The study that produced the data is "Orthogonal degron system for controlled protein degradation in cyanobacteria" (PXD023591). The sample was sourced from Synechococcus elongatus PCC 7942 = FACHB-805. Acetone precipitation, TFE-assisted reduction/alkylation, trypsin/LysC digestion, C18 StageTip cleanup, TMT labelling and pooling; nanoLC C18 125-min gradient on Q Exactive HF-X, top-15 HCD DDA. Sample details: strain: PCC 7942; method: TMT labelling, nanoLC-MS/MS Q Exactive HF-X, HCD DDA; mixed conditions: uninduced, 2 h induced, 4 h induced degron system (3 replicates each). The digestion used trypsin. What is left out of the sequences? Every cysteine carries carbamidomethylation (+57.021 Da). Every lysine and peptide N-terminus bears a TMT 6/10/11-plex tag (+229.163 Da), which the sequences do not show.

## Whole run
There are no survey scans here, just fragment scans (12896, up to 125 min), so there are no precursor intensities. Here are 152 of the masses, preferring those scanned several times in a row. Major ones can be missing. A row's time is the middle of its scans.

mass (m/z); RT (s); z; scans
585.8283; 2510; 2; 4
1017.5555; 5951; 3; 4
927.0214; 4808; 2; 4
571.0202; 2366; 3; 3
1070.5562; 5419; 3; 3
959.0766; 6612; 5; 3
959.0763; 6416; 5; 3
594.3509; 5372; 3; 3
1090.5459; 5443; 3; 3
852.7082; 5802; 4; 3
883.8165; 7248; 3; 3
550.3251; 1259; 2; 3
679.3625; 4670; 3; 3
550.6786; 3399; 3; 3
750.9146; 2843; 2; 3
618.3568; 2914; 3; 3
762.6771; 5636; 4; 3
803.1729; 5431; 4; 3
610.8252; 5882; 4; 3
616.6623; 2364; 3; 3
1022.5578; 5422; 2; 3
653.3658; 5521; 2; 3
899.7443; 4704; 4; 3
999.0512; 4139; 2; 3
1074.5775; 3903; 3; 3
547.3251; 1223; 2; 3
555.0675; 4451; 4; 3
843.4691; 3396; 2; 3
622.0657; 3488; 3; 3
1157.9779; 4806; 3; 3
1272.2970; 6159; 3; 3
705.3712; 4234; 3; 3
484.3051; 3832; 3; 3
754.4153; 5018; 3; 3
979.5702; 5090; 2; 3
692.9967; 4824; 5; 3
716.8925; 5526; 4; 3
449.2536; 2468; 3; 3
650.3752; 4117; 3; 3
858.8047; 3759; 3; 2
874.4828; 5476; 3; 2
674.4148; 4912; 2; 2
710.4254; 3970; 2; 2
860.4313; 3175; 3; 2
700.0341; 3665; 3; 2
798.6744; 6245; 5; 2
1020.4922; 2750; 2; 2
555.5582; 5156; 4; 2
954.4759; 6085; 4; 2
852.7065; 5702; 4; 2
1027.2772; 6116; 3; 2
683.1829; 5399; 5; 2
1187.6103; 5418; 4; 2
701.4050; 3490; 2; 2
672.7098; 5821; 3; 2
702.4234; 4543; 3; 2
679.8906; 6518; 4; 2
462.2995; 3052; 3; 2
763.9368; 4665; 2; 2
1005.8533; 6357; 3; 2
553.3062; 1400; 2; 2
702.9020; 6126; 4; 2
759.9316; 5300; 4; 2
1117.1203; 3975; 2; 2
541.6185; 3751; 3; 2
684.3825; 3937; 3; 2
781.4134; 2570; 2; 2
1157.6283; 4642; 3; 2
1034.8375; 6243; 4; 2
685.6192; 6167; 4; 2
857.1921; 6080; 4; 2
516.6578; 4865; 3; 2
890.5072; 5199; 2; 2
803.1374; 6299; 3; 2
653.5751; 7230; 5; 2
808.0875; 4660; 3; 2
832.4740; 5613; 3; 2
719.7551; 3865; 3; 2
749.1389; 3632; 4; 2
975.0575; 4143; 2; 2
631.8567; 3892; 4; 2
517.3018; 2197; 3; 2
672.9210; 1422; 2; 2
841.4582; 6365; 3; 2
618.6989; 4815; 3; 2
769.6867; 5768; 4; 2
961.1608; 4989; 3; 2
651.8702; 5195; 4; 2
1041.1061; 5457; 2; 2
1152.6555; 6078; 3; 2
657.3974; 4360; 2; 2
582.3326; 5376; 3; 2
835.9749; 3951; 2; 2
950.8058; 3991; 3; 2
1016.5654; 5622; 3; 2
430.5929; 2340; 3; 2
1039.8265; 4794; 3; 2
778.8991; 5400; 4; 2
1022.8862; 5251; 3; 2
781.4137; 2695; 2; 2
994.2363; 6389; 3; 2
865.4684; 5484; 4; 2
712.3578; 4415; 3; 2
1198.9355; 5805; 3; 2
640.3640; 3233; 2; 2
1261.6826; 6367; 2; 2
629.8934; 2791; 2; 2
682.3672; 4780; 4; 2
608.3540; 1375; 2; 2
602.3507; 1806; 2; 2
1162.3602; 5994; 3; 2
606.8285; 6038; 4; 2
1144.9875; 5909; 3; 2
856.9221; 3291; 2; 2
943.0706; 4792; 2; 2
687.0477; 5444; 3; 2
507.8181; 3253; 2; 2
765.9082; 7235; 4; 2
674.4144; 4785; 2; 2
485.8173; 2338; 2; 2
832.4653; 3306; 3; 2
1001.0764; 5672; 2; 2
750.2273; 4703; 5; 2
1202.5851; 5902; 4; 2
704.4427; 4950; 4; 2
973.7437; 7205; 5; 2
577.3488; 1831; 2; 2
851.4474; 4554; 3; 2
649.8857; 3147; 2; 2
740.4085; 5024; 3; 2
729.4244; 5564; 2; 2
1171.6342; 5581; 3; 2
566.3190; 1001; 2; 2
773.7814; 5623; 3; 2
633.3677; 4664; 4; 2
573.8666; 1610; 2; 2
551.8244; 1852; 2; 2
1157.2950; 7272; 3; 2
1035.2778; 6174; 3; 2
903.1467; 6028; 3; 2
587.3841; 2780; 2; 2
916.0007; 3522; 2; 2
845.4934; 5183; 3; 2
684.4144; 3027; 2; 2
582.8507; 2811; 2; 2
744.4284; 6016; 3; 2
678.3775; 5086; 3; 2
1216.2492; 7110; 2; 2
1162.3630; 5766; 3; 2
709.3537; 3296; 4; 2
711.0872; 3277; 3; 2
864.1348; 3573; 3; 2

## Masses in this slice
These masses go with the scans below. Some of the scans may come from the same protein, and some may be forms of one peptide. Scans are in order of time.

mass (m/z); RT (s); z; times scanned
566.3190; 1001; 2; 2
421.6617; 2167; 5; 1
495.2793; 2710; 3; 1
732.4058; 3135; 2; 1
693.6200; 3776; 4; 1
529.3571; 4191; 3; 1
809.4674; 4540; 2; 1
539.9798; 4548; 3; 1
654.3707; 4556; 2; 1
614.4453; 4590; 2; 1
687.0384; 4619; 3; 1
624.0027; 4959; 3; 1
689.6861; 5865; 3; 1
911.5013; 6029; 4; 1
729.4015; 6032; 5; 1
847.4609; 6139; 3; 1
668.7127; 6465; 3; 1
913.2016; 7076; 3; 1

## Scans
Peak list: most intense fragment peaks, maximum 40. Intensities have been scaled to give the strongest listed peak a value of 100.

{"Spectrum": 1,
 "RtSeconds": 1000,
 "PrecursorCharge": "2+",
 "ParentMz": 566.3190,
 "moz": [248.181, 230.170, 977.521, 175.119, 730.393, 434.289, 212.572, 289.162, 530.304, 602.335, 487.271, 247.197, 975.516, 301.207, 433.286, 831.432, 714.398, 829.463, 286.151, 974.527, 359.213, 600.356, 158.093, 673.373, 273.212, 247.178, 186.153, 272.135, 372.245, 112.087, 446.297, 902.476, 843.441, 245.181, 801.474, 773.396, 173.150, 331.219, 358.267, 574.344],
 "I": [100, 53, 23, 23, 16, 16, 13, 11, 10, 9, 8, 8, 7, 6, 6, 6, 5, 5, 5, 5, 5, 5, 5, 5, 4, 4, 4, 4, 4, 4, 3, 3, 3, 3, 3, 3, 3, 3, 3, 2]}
Putative IDs:
  AATEAGVQR (near certain)
Source protein: Chaperon-like protein for quinone binding in photosystem II (Synpcc7942_2425, Q31KG4)
Annotation:
230.170: cleaved tag
175.119: y1
730.393: b6
530.304: y5
602.335: b4
301.207: b1
831.432: y8
829.463: b7
286.151: y2-NH3
158.093: y1-NH3
673.373: b5
273.212: a1
372.245: b2
112.087: imm. R-NH3
574.344: a4

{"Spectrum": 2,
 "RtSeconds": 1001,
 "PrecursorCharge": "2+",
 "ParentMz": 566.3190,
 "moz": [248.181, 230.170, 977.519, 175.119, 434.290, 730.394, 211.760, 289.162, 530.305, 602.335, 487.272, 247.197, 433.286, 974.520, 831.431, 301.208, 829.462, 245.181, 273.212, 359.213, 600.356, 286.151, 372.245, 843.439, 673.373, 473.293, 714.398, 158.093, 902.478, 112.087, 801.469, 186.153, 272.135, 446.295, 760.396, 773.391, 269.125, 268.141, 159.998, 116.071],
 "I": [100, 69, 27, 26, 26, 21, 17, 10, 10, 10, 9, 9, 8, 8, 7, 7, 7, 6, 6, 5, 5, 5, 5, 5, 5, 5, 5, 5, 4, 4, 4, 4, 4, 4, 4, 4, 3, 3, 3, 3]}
The same precursor as scan 1 and at about the same time. Shared peaks include scan 1's b2, b4, b5, b6, b7, y1, y5 and y8.
Putative IDs:
  AATEAGVQR (near certain)
Source protein: Chaperon-like protein for quinone binding in photosystem II (Synpcc7942_2425, Q31KG4)
Annotation:
230.170: cleaved tag
175.119: y1
730.394: b6
530.305: y5
602.335: b4
831.431: y8
301.208: b1
829.462: b7
273.212: a1
286.151: y2-NH3
372.245: b2
673.373: b5
473.293: b3
158.093: y1-NH3
112.087: imm. R-NH3
801.469: a7
760.396: y7

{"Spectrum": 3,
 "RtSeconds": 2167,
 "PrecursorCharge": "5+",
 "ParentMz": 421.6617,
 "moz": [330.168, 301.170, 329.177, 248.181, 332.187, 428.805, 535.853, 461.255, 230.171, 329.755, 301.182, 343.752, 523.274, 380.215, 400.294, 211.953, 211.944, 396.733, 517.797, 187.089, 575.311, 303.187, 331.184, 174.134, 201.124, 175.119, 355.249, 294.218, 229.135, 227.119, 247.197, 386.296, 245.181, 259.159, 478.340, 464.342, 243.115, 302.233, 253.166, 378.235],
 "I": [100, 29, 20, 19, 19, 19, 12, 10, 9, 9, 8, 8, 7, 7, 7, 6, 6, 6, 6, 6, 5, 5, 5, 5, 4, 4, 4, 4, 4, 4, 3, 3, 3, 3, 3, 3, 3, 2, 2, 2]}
Putative IDs:
  KVIGVDIEIRPHNR (near certain)
Source protein: Rhamnosyl O-methyltransferase (Synpcc7942_0054, Q31S83)
Annotation:
428.805: b4²⁺
535.853: b6²⁺
461.255: y7²⁺
230.171: cleaved tag
343.752: b2²⁺
523.274: y4
400.294: b3²⁺
396.733: y6²⁺
517.797: y8²⁺
575.311: y9²⁺
175.119: y1
294.218: b1²⁺
478.340: b5²⁺

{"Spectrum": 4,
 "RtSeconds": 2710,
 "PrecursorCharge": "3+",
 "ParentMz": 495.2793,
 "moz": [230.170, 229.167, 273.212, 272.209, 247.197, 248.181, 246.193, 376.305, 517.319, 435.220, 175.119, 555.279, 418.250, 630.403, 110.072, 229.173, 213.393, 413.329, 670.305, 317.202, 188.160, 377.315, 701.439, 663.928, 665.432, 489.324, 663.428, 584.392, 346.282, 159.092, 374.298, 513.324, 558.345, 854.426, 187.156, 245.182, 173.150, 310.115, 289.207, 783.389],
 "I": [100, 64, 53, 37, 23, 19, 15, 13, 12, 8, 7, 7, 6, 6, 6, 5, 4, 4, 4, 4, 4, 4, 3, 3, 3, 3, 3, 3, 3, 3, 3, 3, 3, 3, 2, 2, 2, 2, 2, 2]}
Putative IDs:
  STVIAIDGHWR (very likely)
Source protein: Alpha-mannosidase (Synpcc7942_1703, Q31MI6)
Annotation:
230.170: cleaved tag
517.319: b3
175.119: y1
555.279: y4
418.250: b2
630.403: b4
110.072: imm. H
670.305: y5
317.202: b1
701.439: b5
489.324: a3
159.092: imm. W
854.426: y7
289.207: a1
783.389: y6

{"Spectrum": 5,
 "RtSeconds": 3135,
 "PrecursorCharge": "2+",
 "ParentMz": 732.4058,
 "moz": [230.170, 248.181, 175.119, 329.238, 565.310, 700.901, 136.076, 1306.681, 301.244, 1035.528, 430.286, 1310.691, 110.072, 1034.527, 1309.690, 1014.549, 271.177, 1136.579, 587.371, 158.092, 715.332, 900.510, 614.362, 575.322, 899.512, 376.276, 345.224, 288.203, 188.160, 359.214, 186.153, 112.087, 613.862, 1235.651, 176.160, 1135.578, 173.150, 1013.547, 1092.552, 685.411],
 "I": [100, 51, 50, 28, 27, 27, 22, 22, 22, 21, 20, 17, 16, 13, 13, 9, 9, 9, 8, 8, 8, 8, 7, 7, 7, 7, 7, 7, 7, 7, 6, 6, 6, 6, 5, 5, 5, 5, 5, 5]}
Putative IDs:
  VTPGTVDNYLR (near certain)
Source protein: SynR (synR, Q31KD0)
Annotation:
230.170: cleaved tag
175.119: y1
329.238: b1
565.310: y4
136.076: imm. Y
301.244: a1
430.286: b2
1034.527: y9
271.177: y2-NH3
158.092: y1-NH3
900.510: b7 13C
899.512: b7
288.203: y2
112.087: imm. R-NH3
1135.578: y10
1013.547: b8
685.411: b5

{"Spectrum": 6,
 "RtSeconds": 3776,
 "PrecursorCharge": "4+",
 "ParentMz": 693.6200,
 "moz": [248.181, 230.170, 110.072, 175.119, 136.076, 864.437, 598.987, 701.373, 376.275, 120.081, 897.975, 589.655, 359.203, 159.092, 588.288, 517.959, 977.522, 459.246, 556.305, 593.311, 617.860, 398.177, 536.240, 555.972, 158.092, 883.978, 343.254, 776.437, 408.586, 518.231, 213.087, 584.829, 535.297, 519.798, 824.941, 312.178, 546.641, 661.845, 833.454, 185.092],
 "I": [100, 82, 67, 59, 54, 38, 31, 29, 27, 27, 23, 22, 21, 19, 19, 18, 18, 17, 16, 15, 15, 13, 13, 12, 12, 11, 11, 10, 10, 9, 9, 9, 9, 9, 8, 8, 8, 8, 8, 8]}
Putative IDs:
  LGDRDRLPVWNNELYLEFHR (near certain)
Source protein: Alpha-mannosidase (Synpcc7942_1703, Q31MI6)
Annotation:
230.170: cleaved tag
110.072: imm. H
175.119: y1
136.076: imm. Y
864.437: y6
598.987: b13³⁺
701.373: y5
120.081: imm. F
897.975: b13²⁺
159.092: imm. W
588.288: y4
517.959: b11³⁺
977.522: y7
459.246: y3
556.305: b12³⁺ 13C
617.860: b9-NH3²⁺
555.972: b12³⁺
158.092: y1-NH3
343.254: b1
776.437: b11²⁺
519.798: b7-NH3²⁺
824.941: b12-NH3²⁺
312.178: y2
833.454: b12²⁺

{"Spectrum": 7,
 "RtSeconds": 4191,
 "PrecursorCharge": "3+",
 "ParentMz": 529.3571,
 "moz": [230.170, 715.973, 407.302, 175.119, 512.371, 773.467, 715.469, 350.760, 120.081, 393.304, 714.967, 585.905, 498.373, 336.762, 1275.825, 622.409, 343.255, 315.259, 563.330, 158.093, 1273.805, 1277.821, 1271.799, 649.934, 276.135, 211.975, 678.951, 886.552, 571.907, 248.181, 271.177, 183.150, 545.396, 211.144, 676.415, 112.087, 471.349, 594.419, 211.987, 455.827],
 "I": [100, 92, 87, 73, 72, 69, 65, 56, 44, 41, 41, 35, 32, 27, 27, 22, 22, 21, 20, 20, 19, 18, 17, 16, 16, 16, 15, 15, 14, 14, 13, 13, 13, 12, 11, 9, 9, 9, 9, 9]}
Putative IDs: none found

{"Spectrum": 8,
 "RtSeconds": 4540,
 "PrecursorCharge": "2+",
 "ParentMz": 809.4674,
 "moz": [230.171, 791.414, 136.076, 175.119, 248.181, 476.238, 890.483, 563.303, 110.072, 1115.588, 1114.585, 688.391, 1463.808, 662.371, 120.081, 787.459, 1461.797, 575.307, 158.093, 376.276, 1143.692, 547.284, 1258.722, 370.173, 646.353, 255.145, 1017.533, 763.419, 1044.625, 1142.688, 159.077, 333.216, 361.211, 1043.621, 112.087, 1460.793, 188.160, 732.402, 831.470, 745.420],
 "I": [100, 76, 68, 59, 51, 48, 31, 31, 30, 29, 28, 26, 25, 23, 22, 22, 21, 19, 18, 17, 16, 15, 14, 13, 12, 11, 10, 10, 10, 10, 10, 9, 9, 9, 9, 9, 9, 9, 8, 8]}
Putative IDs:
  MDVLVVGATGTLGR (near certain)
Source protein: Chaperon-like protein for quinone binding in photosystem II (Synpcc7942_2425, Q31KG4)
Annotation:
230.171: cleaved tag
175.119: y1
476.238: b2
688.391: b4
787.459: b5
575.307: b3
158.093: y1-NH3
1044.625: y11 13C
1142.688: y12
333.216: a1
361.211: b1
1043.621: y11
112.087: imm. R-NH3
732.402: y8
831.470: y9
Another precursor seems to contribute: GFEVEVYTGTPSGQVVGLSDR, 3+, precursor 809.42. Ions: y5 547.284, b3 563.303, y6 646.353, b4 662.371, y7 745.420, b5 791.414, b6 890.483, y10 1017.533, y11 1114.585

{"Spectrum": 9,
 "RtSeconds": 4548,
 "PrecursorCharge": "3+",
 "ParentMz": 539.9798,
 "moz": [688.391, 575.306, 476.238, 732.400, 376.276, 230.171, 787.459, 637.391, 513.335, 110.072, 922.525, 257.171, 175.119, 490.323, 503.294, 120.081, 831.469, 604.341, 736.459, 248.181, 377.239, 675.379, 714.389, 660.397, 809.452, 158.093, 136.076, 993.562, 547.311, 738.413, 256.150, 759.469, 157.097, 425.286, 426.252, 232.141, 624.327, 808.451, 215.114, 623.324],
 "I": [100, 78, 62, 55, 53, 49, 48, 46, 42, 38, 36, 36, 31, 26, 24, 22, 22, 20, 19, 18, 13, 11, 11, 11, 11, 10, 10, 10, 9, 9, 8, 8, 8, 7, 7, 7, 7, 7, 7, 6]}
The same neutral mass as scan 8, at another charge and at about the same time. Shared peaks include scan 8's b2, b3, b4, b5, y1, y8 and y9.
Putative IDs:
  MDVLVVGATGTLGR (near certain)
Source protein: Chaperon-like protein for quinone binding in photosystem II (Synpcc7942_2425, Q31KG4)
Annotation:
688.391: b4
575.306: b3
476.238: b2
732.400: y8
230.171: cleaved tag
787.459: b5
175.119: y1
503.294: y5
831.469: y9
604.341: y6
675.379: y7
714.389: y8-H2O
660.397: a4
158.093: y1-NH3
547.311: a3
759.469: a5
157.097: internal VG
232.141: y2
215.114: y2-NH3
Another precursor seems to contribute: FLFVADAIHK, 3+, precursor 540.33. Ions: y1 376.276, b2 490.323, y2 513.335, b3 637.391, b4 736.459, b6 922.525, b7 993.562

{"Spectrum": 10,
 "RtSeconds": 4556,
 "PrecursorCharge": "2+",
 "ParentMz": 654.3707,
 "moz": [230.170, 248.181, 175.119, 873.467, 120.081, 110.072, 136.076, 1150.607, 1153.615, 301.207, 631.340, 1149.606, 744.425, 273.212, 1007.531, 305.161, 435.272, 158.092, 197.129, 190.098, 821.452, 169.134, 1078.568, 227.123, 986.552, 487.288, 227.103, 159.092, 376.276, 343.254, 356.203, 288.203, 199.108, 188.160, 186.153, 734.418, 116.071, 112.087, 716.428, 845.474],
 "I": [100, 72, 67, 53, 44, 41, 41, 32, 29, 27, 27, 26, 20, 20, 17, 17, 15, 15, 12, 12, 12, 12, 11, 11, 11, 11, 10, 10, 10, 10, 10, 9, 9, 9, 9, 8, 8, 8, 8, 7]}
Putative IDs:
  AWSGLEIFR (near certain)
Source protein: Chaperon-like protein for quinone binding in photosystem II (Synpcc7942_2425, Q31KG4)
Annotation:
230.170: cleaved tag
175.119: y1
873.467: b6
120.081: imm. F
301.207: b1
631.340: b4
744.425: b5
273.212: a1
1007.531: y8
305.161: y2-NH3
435.272: y3
158.092: y1-NH3
821.452: y7
986.552: b7
487.288: b2
159.092: imm. W
734.418: y6
112.087: imm. R-NH3
716.428: a5
845.474: a6

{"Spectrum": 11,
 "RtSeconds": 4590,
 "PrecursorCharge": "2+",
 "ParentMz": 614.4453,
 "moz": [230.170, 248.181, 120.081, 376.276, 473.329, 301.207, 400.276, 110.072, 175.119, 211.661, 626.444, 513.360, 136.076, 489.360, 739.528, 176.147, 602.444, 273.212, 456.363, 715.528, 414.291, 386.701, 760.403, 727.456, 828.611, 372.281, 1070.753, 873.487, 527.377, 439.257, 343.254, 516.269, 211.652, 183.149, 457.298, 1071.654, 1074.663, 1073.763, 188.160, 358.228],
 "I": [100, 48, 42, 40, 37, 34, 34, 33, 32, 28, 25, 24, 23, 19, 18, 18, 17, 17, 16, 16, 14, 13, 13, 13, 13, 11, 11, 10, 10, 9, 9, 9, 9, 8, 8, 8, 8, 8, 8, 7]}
Putative IDs:
  AVILLLK (near certain)
Source protein: HNH nuclease (Synpcc7942_2202, Q31L37)
Annotation:
230.170: cleaved tag
376.276: y1
301.207: b1
400.276: b2
626.444: b4
513.360: b3
489.360: y2
739.528: b5
602.444: y3
273.212: a1
715.528: y4
828.611: y5
372.281: a2

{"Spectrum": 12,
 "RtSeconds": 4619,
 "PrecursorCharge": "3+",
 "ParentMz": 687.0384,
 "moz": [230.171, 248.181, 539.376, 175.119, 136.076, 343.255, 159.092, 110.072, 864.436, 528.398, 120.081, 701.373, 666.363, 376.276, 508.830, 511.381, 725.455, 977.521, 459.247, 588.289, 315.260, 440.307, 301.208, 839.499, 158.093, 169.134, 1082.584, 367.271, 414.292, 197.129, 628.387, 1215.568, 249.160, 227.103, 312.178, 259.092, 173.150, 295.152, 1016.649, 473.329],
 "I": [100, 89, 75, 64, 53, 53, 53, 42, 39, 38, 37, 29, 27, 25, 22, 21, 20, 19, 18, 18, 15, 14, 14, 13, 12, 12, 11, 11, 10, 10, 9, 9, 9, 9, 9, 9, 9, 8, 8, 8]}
Against scan 6, this peptide measures about 712.36 Da lighter. Shared peaks include that scan's b1, y1, y2, y3, y4, y5, y6 and y7.
Putative IDs:
  LPVWNNELYLEFHR (near certain)
Source protein: Alpha-mannosidase (Synpcc7942_1703, Q31MI6)
Annotation:
230.171: cleaved tag
539.376: b3
175.119: y1
136.076: imm. Y
343.255: b1
159.092: imm. W
110.072: imm. H
864.436: y6
120.081: imm. F
701.373: y5
511.381: a3
725.455: b4
977.521: y7
459.247: y3
588.289: y4
315.260: a1
440.307: b2
839.499: b5
158.093: y1-NH3
169.134: internal PV-CO
1082.584: b7
197.129: internal PV
312.178: y2
295.152: y2-NH3

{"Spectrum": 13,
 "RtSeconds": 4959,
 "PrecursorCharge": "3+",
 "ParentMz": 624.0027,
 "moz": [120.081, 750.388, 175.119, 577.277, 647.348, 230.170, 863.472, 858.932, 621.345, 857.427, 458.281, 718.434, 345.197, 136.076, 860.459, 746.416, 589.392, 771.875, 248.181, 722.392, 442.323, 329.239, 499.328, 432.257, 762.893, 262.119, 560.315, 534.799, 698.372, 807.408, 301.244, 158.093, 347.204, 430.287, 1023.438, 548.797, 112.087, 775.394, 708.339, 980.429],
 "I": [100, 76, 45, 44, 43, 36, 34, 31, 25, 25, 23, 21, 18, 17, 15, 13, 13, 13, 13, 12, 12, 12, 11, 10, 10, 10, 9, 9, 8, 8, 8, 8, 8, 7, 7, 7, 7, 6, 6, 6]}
Putative IDs:
  DIYELFNVSQGTVR (near certain)
Source protein: SynR (synR, Q31KD0)
Annotation:
120.081: imm. F
750.388: b4
175.119: y1
647.348: y6
230.170: cleaved tag
863.472: b5
621.345: b3
458.281: b2
345.197: b1
136.076: imm. Y
860.459: y8
746.416: y7
722.392: a4
432.257: y4
262.119: internal FN
560.315: y5
158.093: y1-NH3
430.287: a2
112.087: imm. R-NH3

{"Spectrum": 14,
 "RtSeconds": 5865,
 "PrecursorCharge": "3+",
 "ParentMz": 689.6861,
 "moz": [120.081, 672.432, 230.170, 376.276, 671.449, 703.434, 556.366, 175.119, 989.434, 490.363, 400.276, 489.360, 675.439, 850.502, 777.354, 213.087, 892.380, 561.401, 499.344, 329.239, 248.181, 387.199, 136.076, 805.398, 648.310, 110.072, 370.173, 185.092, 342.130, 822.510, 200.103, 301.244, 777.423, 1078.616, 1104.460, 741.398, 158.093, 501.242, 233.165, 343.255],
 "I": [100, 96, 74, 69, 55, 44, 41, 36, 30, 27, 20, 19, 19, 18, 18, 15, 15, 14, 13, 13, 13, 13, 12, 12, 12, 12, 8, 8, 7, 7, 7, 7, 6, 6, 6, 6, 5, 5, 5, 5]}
Putative IDs:
  VAVGFFLDPDEFNPDR (near certain)
Source protein: SynR (synR, Q31KD0)
Annotation:
120.081: imm. F
230.170: cleaved tag
703.434: b5
556.366: b4
175.119: y1
989.434: y8
400.276: b2
675.439: a5
850.502: b6
777.354: y6
213.087: internal DP
892.380: y7
499.344: b3
329.239: b1
387.199: y3
648.310: y5
370.173: y3-NH3
185.092: internal DP-CO
342.130: internal PDE
822.510: a6
301.244: a1
1078.616: b8
1104.460: y9
158.093: y1-NH3
501.242: y4

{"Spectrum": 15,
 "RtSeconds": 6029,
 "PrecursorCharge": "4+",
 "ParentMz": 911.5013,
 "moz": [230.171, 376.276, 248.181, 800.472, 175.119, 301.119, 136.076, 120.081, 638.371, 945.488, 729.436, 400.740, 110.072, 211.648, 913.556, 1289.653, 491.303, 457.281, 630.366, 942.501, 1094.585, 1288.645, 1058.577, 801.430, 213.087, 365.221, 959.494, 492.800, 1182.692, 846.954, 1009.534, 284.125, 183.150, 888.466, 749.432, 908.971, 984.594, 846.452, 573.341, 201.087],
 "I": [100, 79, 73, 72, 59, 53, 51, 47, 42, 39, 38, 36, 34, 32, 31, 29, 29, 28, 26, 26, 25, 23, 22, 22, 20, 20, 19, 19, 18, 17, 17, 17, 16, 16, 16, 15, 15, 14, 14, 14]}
Putative IDs:
  AETVVALAETEIGLVTGENLFEINAHCKR (very likely)
Source protein: SynR (synR, Q31KD0)
Annotation:
230.171: cleaved tag
800.472: b6
175.119: y1
120.081: imm. F
729.436: b5
110.072: imm. H
913.556: b7
630.366: b4
959.494: y14²⁺
908.971: y13²⁺
984.594: b8

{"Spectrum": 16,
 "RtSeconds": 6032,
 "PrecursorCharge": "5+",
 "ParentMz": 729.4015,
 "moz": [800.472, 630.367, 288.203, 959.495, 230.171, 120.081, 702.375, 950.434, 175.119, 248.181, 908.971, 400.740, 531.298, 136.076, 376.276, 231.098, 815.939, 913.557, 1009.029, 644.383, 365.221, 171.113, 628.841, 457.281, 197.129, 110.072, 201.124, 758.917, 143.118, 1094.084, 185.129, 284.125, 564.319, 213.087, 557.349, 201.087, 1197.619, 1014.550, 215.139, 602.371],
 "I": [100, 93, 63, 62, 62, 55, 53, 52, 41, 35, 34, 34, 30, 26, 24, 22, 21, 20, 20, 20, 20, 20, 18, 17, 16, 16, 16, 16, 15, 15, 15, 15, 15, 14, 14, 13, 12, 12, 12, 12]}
The same neutral mass as scan 15, in a different charge state and at about the same time. Shared peaks include scan 15's b4, b6, b7, y1, y13²⁺ and y14²⁺.
Putative IDs:
  AETVVALAETEIGLVTGENLFEINAHCKR (near certain)
Source protein: SynR (synR, Q31KD0)
Annotation:
800.472: b6
630.367: b4
959.495: y14²⁺
230.171: cleaved tag
120.081: imm. F
702.375: y9²⁺
175.119: y1
908.971: y13²⁺
531.298: b3
231.098: internal ET
815.939: y11²⁺
913.557: b7
1009.029: y15²⁺
171.113: internal VA
628.841: y8²⁺
110.072: imm. H
201.124: internal TV
758.917: y10²⁺
143.118: internal VA-CO
1094.084: y17²⁺
185.129: internal AL
564.319: y7²⁺
213.087: internal ET-H2O
201.087: internal AE
1014.550: y6
602.371: a4

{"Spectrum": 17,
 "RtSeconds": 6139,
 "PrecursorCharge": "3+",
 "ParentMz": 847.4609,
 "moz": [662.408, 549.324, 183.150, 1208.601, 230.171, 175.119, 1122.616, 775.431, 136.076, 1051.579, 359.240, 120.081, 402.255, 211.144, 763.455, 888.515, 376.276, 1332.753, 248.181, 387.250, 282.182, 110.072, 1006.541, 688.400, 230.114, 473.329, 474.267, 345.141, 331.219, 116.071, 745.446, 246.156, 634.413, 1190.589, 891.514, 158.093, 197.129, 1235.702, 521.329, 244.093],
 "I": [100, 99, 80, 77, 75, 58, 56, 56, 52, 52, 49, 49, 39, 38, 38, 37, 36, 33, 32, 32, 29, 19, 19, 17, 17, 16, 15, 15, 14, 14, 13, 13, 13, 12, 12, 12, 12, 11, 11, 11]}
Putative IDs:
  TAFITQDSDPIAYLSTLDIAR (very likely)
Source protein: Chaperon-like protein for quinone binding in photosystem II (Synpcc7942_2425, Q31KG4)
Annotation:
662.408: b4
549.324: b3
183.150: internal PI-CO
1208.601: b9
230.171: cleaved tag
175.119: y1
1122.616: y10
775.431: y7
136.076: imm. Y
1051.579: y9
359.240: y3
120.081: imm. F
402.255: b2
211.144: internal PI
763.455: b5
888.515: y8
1332.753: y12
282.182: internal PIA
1006.541: b7
688.400: y6
230.114: internal TQ
474.267: y4
345.141: internal TQD
331.219: b1
745.446: b5-H2O
246.156: y2
634.413: a4
1190.589: b9-H2O
891.514: b6
158.093: y1-NH3
1235.702: y11
521.329: a3
244.093: internal QD

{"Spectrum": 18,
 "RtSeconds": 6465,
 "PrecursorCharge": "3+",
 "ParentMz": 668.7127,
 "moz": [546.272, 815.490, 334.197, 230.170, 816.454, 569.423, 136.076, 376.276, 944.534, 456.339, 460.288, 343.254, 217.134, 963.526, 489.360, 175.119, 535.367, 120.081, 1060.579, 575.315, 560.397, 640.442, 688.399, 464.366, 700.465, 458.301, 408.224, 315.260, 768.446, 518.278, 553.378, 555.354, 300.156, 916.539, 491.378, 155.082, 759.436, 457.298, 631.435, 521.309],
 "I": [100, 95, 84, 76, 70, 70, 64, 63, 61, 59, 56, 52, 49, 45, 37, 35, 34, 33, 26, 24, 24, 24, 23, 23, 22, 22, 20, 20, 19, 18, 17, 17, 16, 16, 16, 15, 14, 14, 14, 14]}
Putative IDs:
  LLLMDEPFGALDALTR (very likely)
Source protein: MalK-like protein (cynD, O05347)
Annotation:
815.490: b5
230.170: cleaved tag
816.454: y8
569.423: b3
944.534: b6
456.339: b2
460.288: y4
343.254: b1
963.526: y9
175.119: y1
120.081: imm. F
1060.579: y10
575.315: y5
688.399: y6
700.465: b4
315.260: a1
300.156: internal ALD
916.539: a6
759.436: y7

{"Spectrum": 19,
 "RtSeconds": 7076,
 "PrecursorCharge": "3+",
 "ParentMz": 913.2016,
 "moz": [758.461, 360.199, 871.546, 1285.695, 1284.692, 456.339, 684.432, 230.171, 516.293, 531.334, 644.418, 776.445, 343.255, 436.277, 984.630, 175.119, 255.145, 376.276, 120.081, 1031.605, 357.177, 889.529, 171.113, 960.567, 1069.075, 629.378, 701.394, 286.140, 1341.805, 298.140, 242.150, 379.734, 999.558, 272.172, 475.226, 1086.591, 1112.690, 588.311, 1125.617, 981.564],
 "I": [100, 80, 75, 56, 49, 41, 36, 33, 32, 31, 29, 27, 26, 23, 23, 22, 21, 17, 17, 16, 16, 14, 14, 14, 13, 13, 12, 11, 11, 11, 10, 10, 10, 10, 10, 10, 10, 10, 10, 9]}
Putative IDs:
  STLLNLIAGLDLPTSGQILLDGQR (very likely)
Source protein: MalK-like protein (cynD, O05347)
Annotation:
758.461: b5
360.199: y3
871.546: b6
1285.695: y12 13C
1284.692: y12
230.171: cleaved tag
531.334: b3
644.418: b4
984.630: b7
175.119: y1
357.177: internal AGLD
171.113: internal GL
701.394: y6
286.140: internal GLD
242.150: internal QI
999.558: y9
475.226: y4
1086.591: y10
1112.690: b9
588.311: y5

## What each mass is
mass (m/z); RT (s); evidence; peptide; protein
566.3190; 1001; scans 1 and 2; AATEAGVQR; Chaperon-like protein for quinone binding in photosystem II (Q31KG4)
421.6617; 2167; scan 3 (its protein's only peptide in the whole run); KVIGVDIEIRPHNR; Rhamnosyl O-methyltransferase (Q31S83) (rests on one peptide)
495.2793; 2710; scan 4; STVIAIDGHWR; Alpha-mannosidase (Q31MI6)
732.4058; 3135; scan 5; VTPGTVDNYLR; synR
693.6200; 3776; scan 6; LGDRDRLPVWNNELYLEFHR; Alpha-mannosidase (Q31MI6)
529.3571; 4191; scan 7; unknown; -
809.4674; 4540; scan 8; MDVLVVGATGTLGR; Chaperon-like protein for quinone binding in photosystem II (Q31KG4)
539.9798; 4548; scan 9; MDVLVVGATGTLGR; Chaperon-like protein for quinone binding in photosystem II (Q31KG4)
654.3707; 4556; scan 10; AWSGLEIFR; Chaperon-like protein for quinone binding in photosystem II (Q31KG4)
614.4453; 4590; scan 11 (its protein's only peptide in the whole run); AVILLLK; HNH nuclease (Q31L37) (rests on one peptide)
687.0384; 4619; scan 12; LPVWNNELYLEFHR; Alpha-mannosidase (Q31MI6)
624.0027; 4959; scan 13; DIYELFNVSQGTVR; synR
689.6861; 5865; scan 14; VAVGFFLDPDEFNPDR; synR
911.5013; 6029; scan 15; AETVVALAETEIGLVTGENLFEINAHCKR; synR
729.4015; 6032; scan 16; AETVVALAETEIGLVTGENLFEINAHCKR; synR
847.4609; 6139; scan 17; TAFITQDSDPIAYLSTLDIAR; Chaperon-like protein for quinone binding in photosystem II (Q31KG4)
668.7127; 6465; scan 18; LLLMDEPFGALDALTR; cynD
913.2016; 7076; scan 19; STLLNLIAGLDLPTSGQILLDGQR; cynD

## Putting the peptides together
- Scans 1, 2, 8, 9, 10 and 17: 4 peptides of Chaperon-like protein for quinone binding in photosystem II (Synpcc7942_2425, Q31KG4). These scans cover residues 1-14, 96-104, 164-184 and 207-215 of its 320 residues.
- Scans 4, 6 and 12: 3 peptides of Alpha-mannosidase (Synpcc7942_1703, Q31MI6). These scans cover residues 486-505 and 626-636 of its 1025 residues.
- Scans 5, 13, 14, 15 and 16: 4 peptides of SynR (synR, Q31KD0). These scans cover residues 27-40, 91-101, 121-149 and 281-296 of its 362 residues.
- Scans 18 and 19: 2 peptides of MalK-like protein (cynD, O05347). These scans cover residues 72-95 and 182-197 of its 289 residues.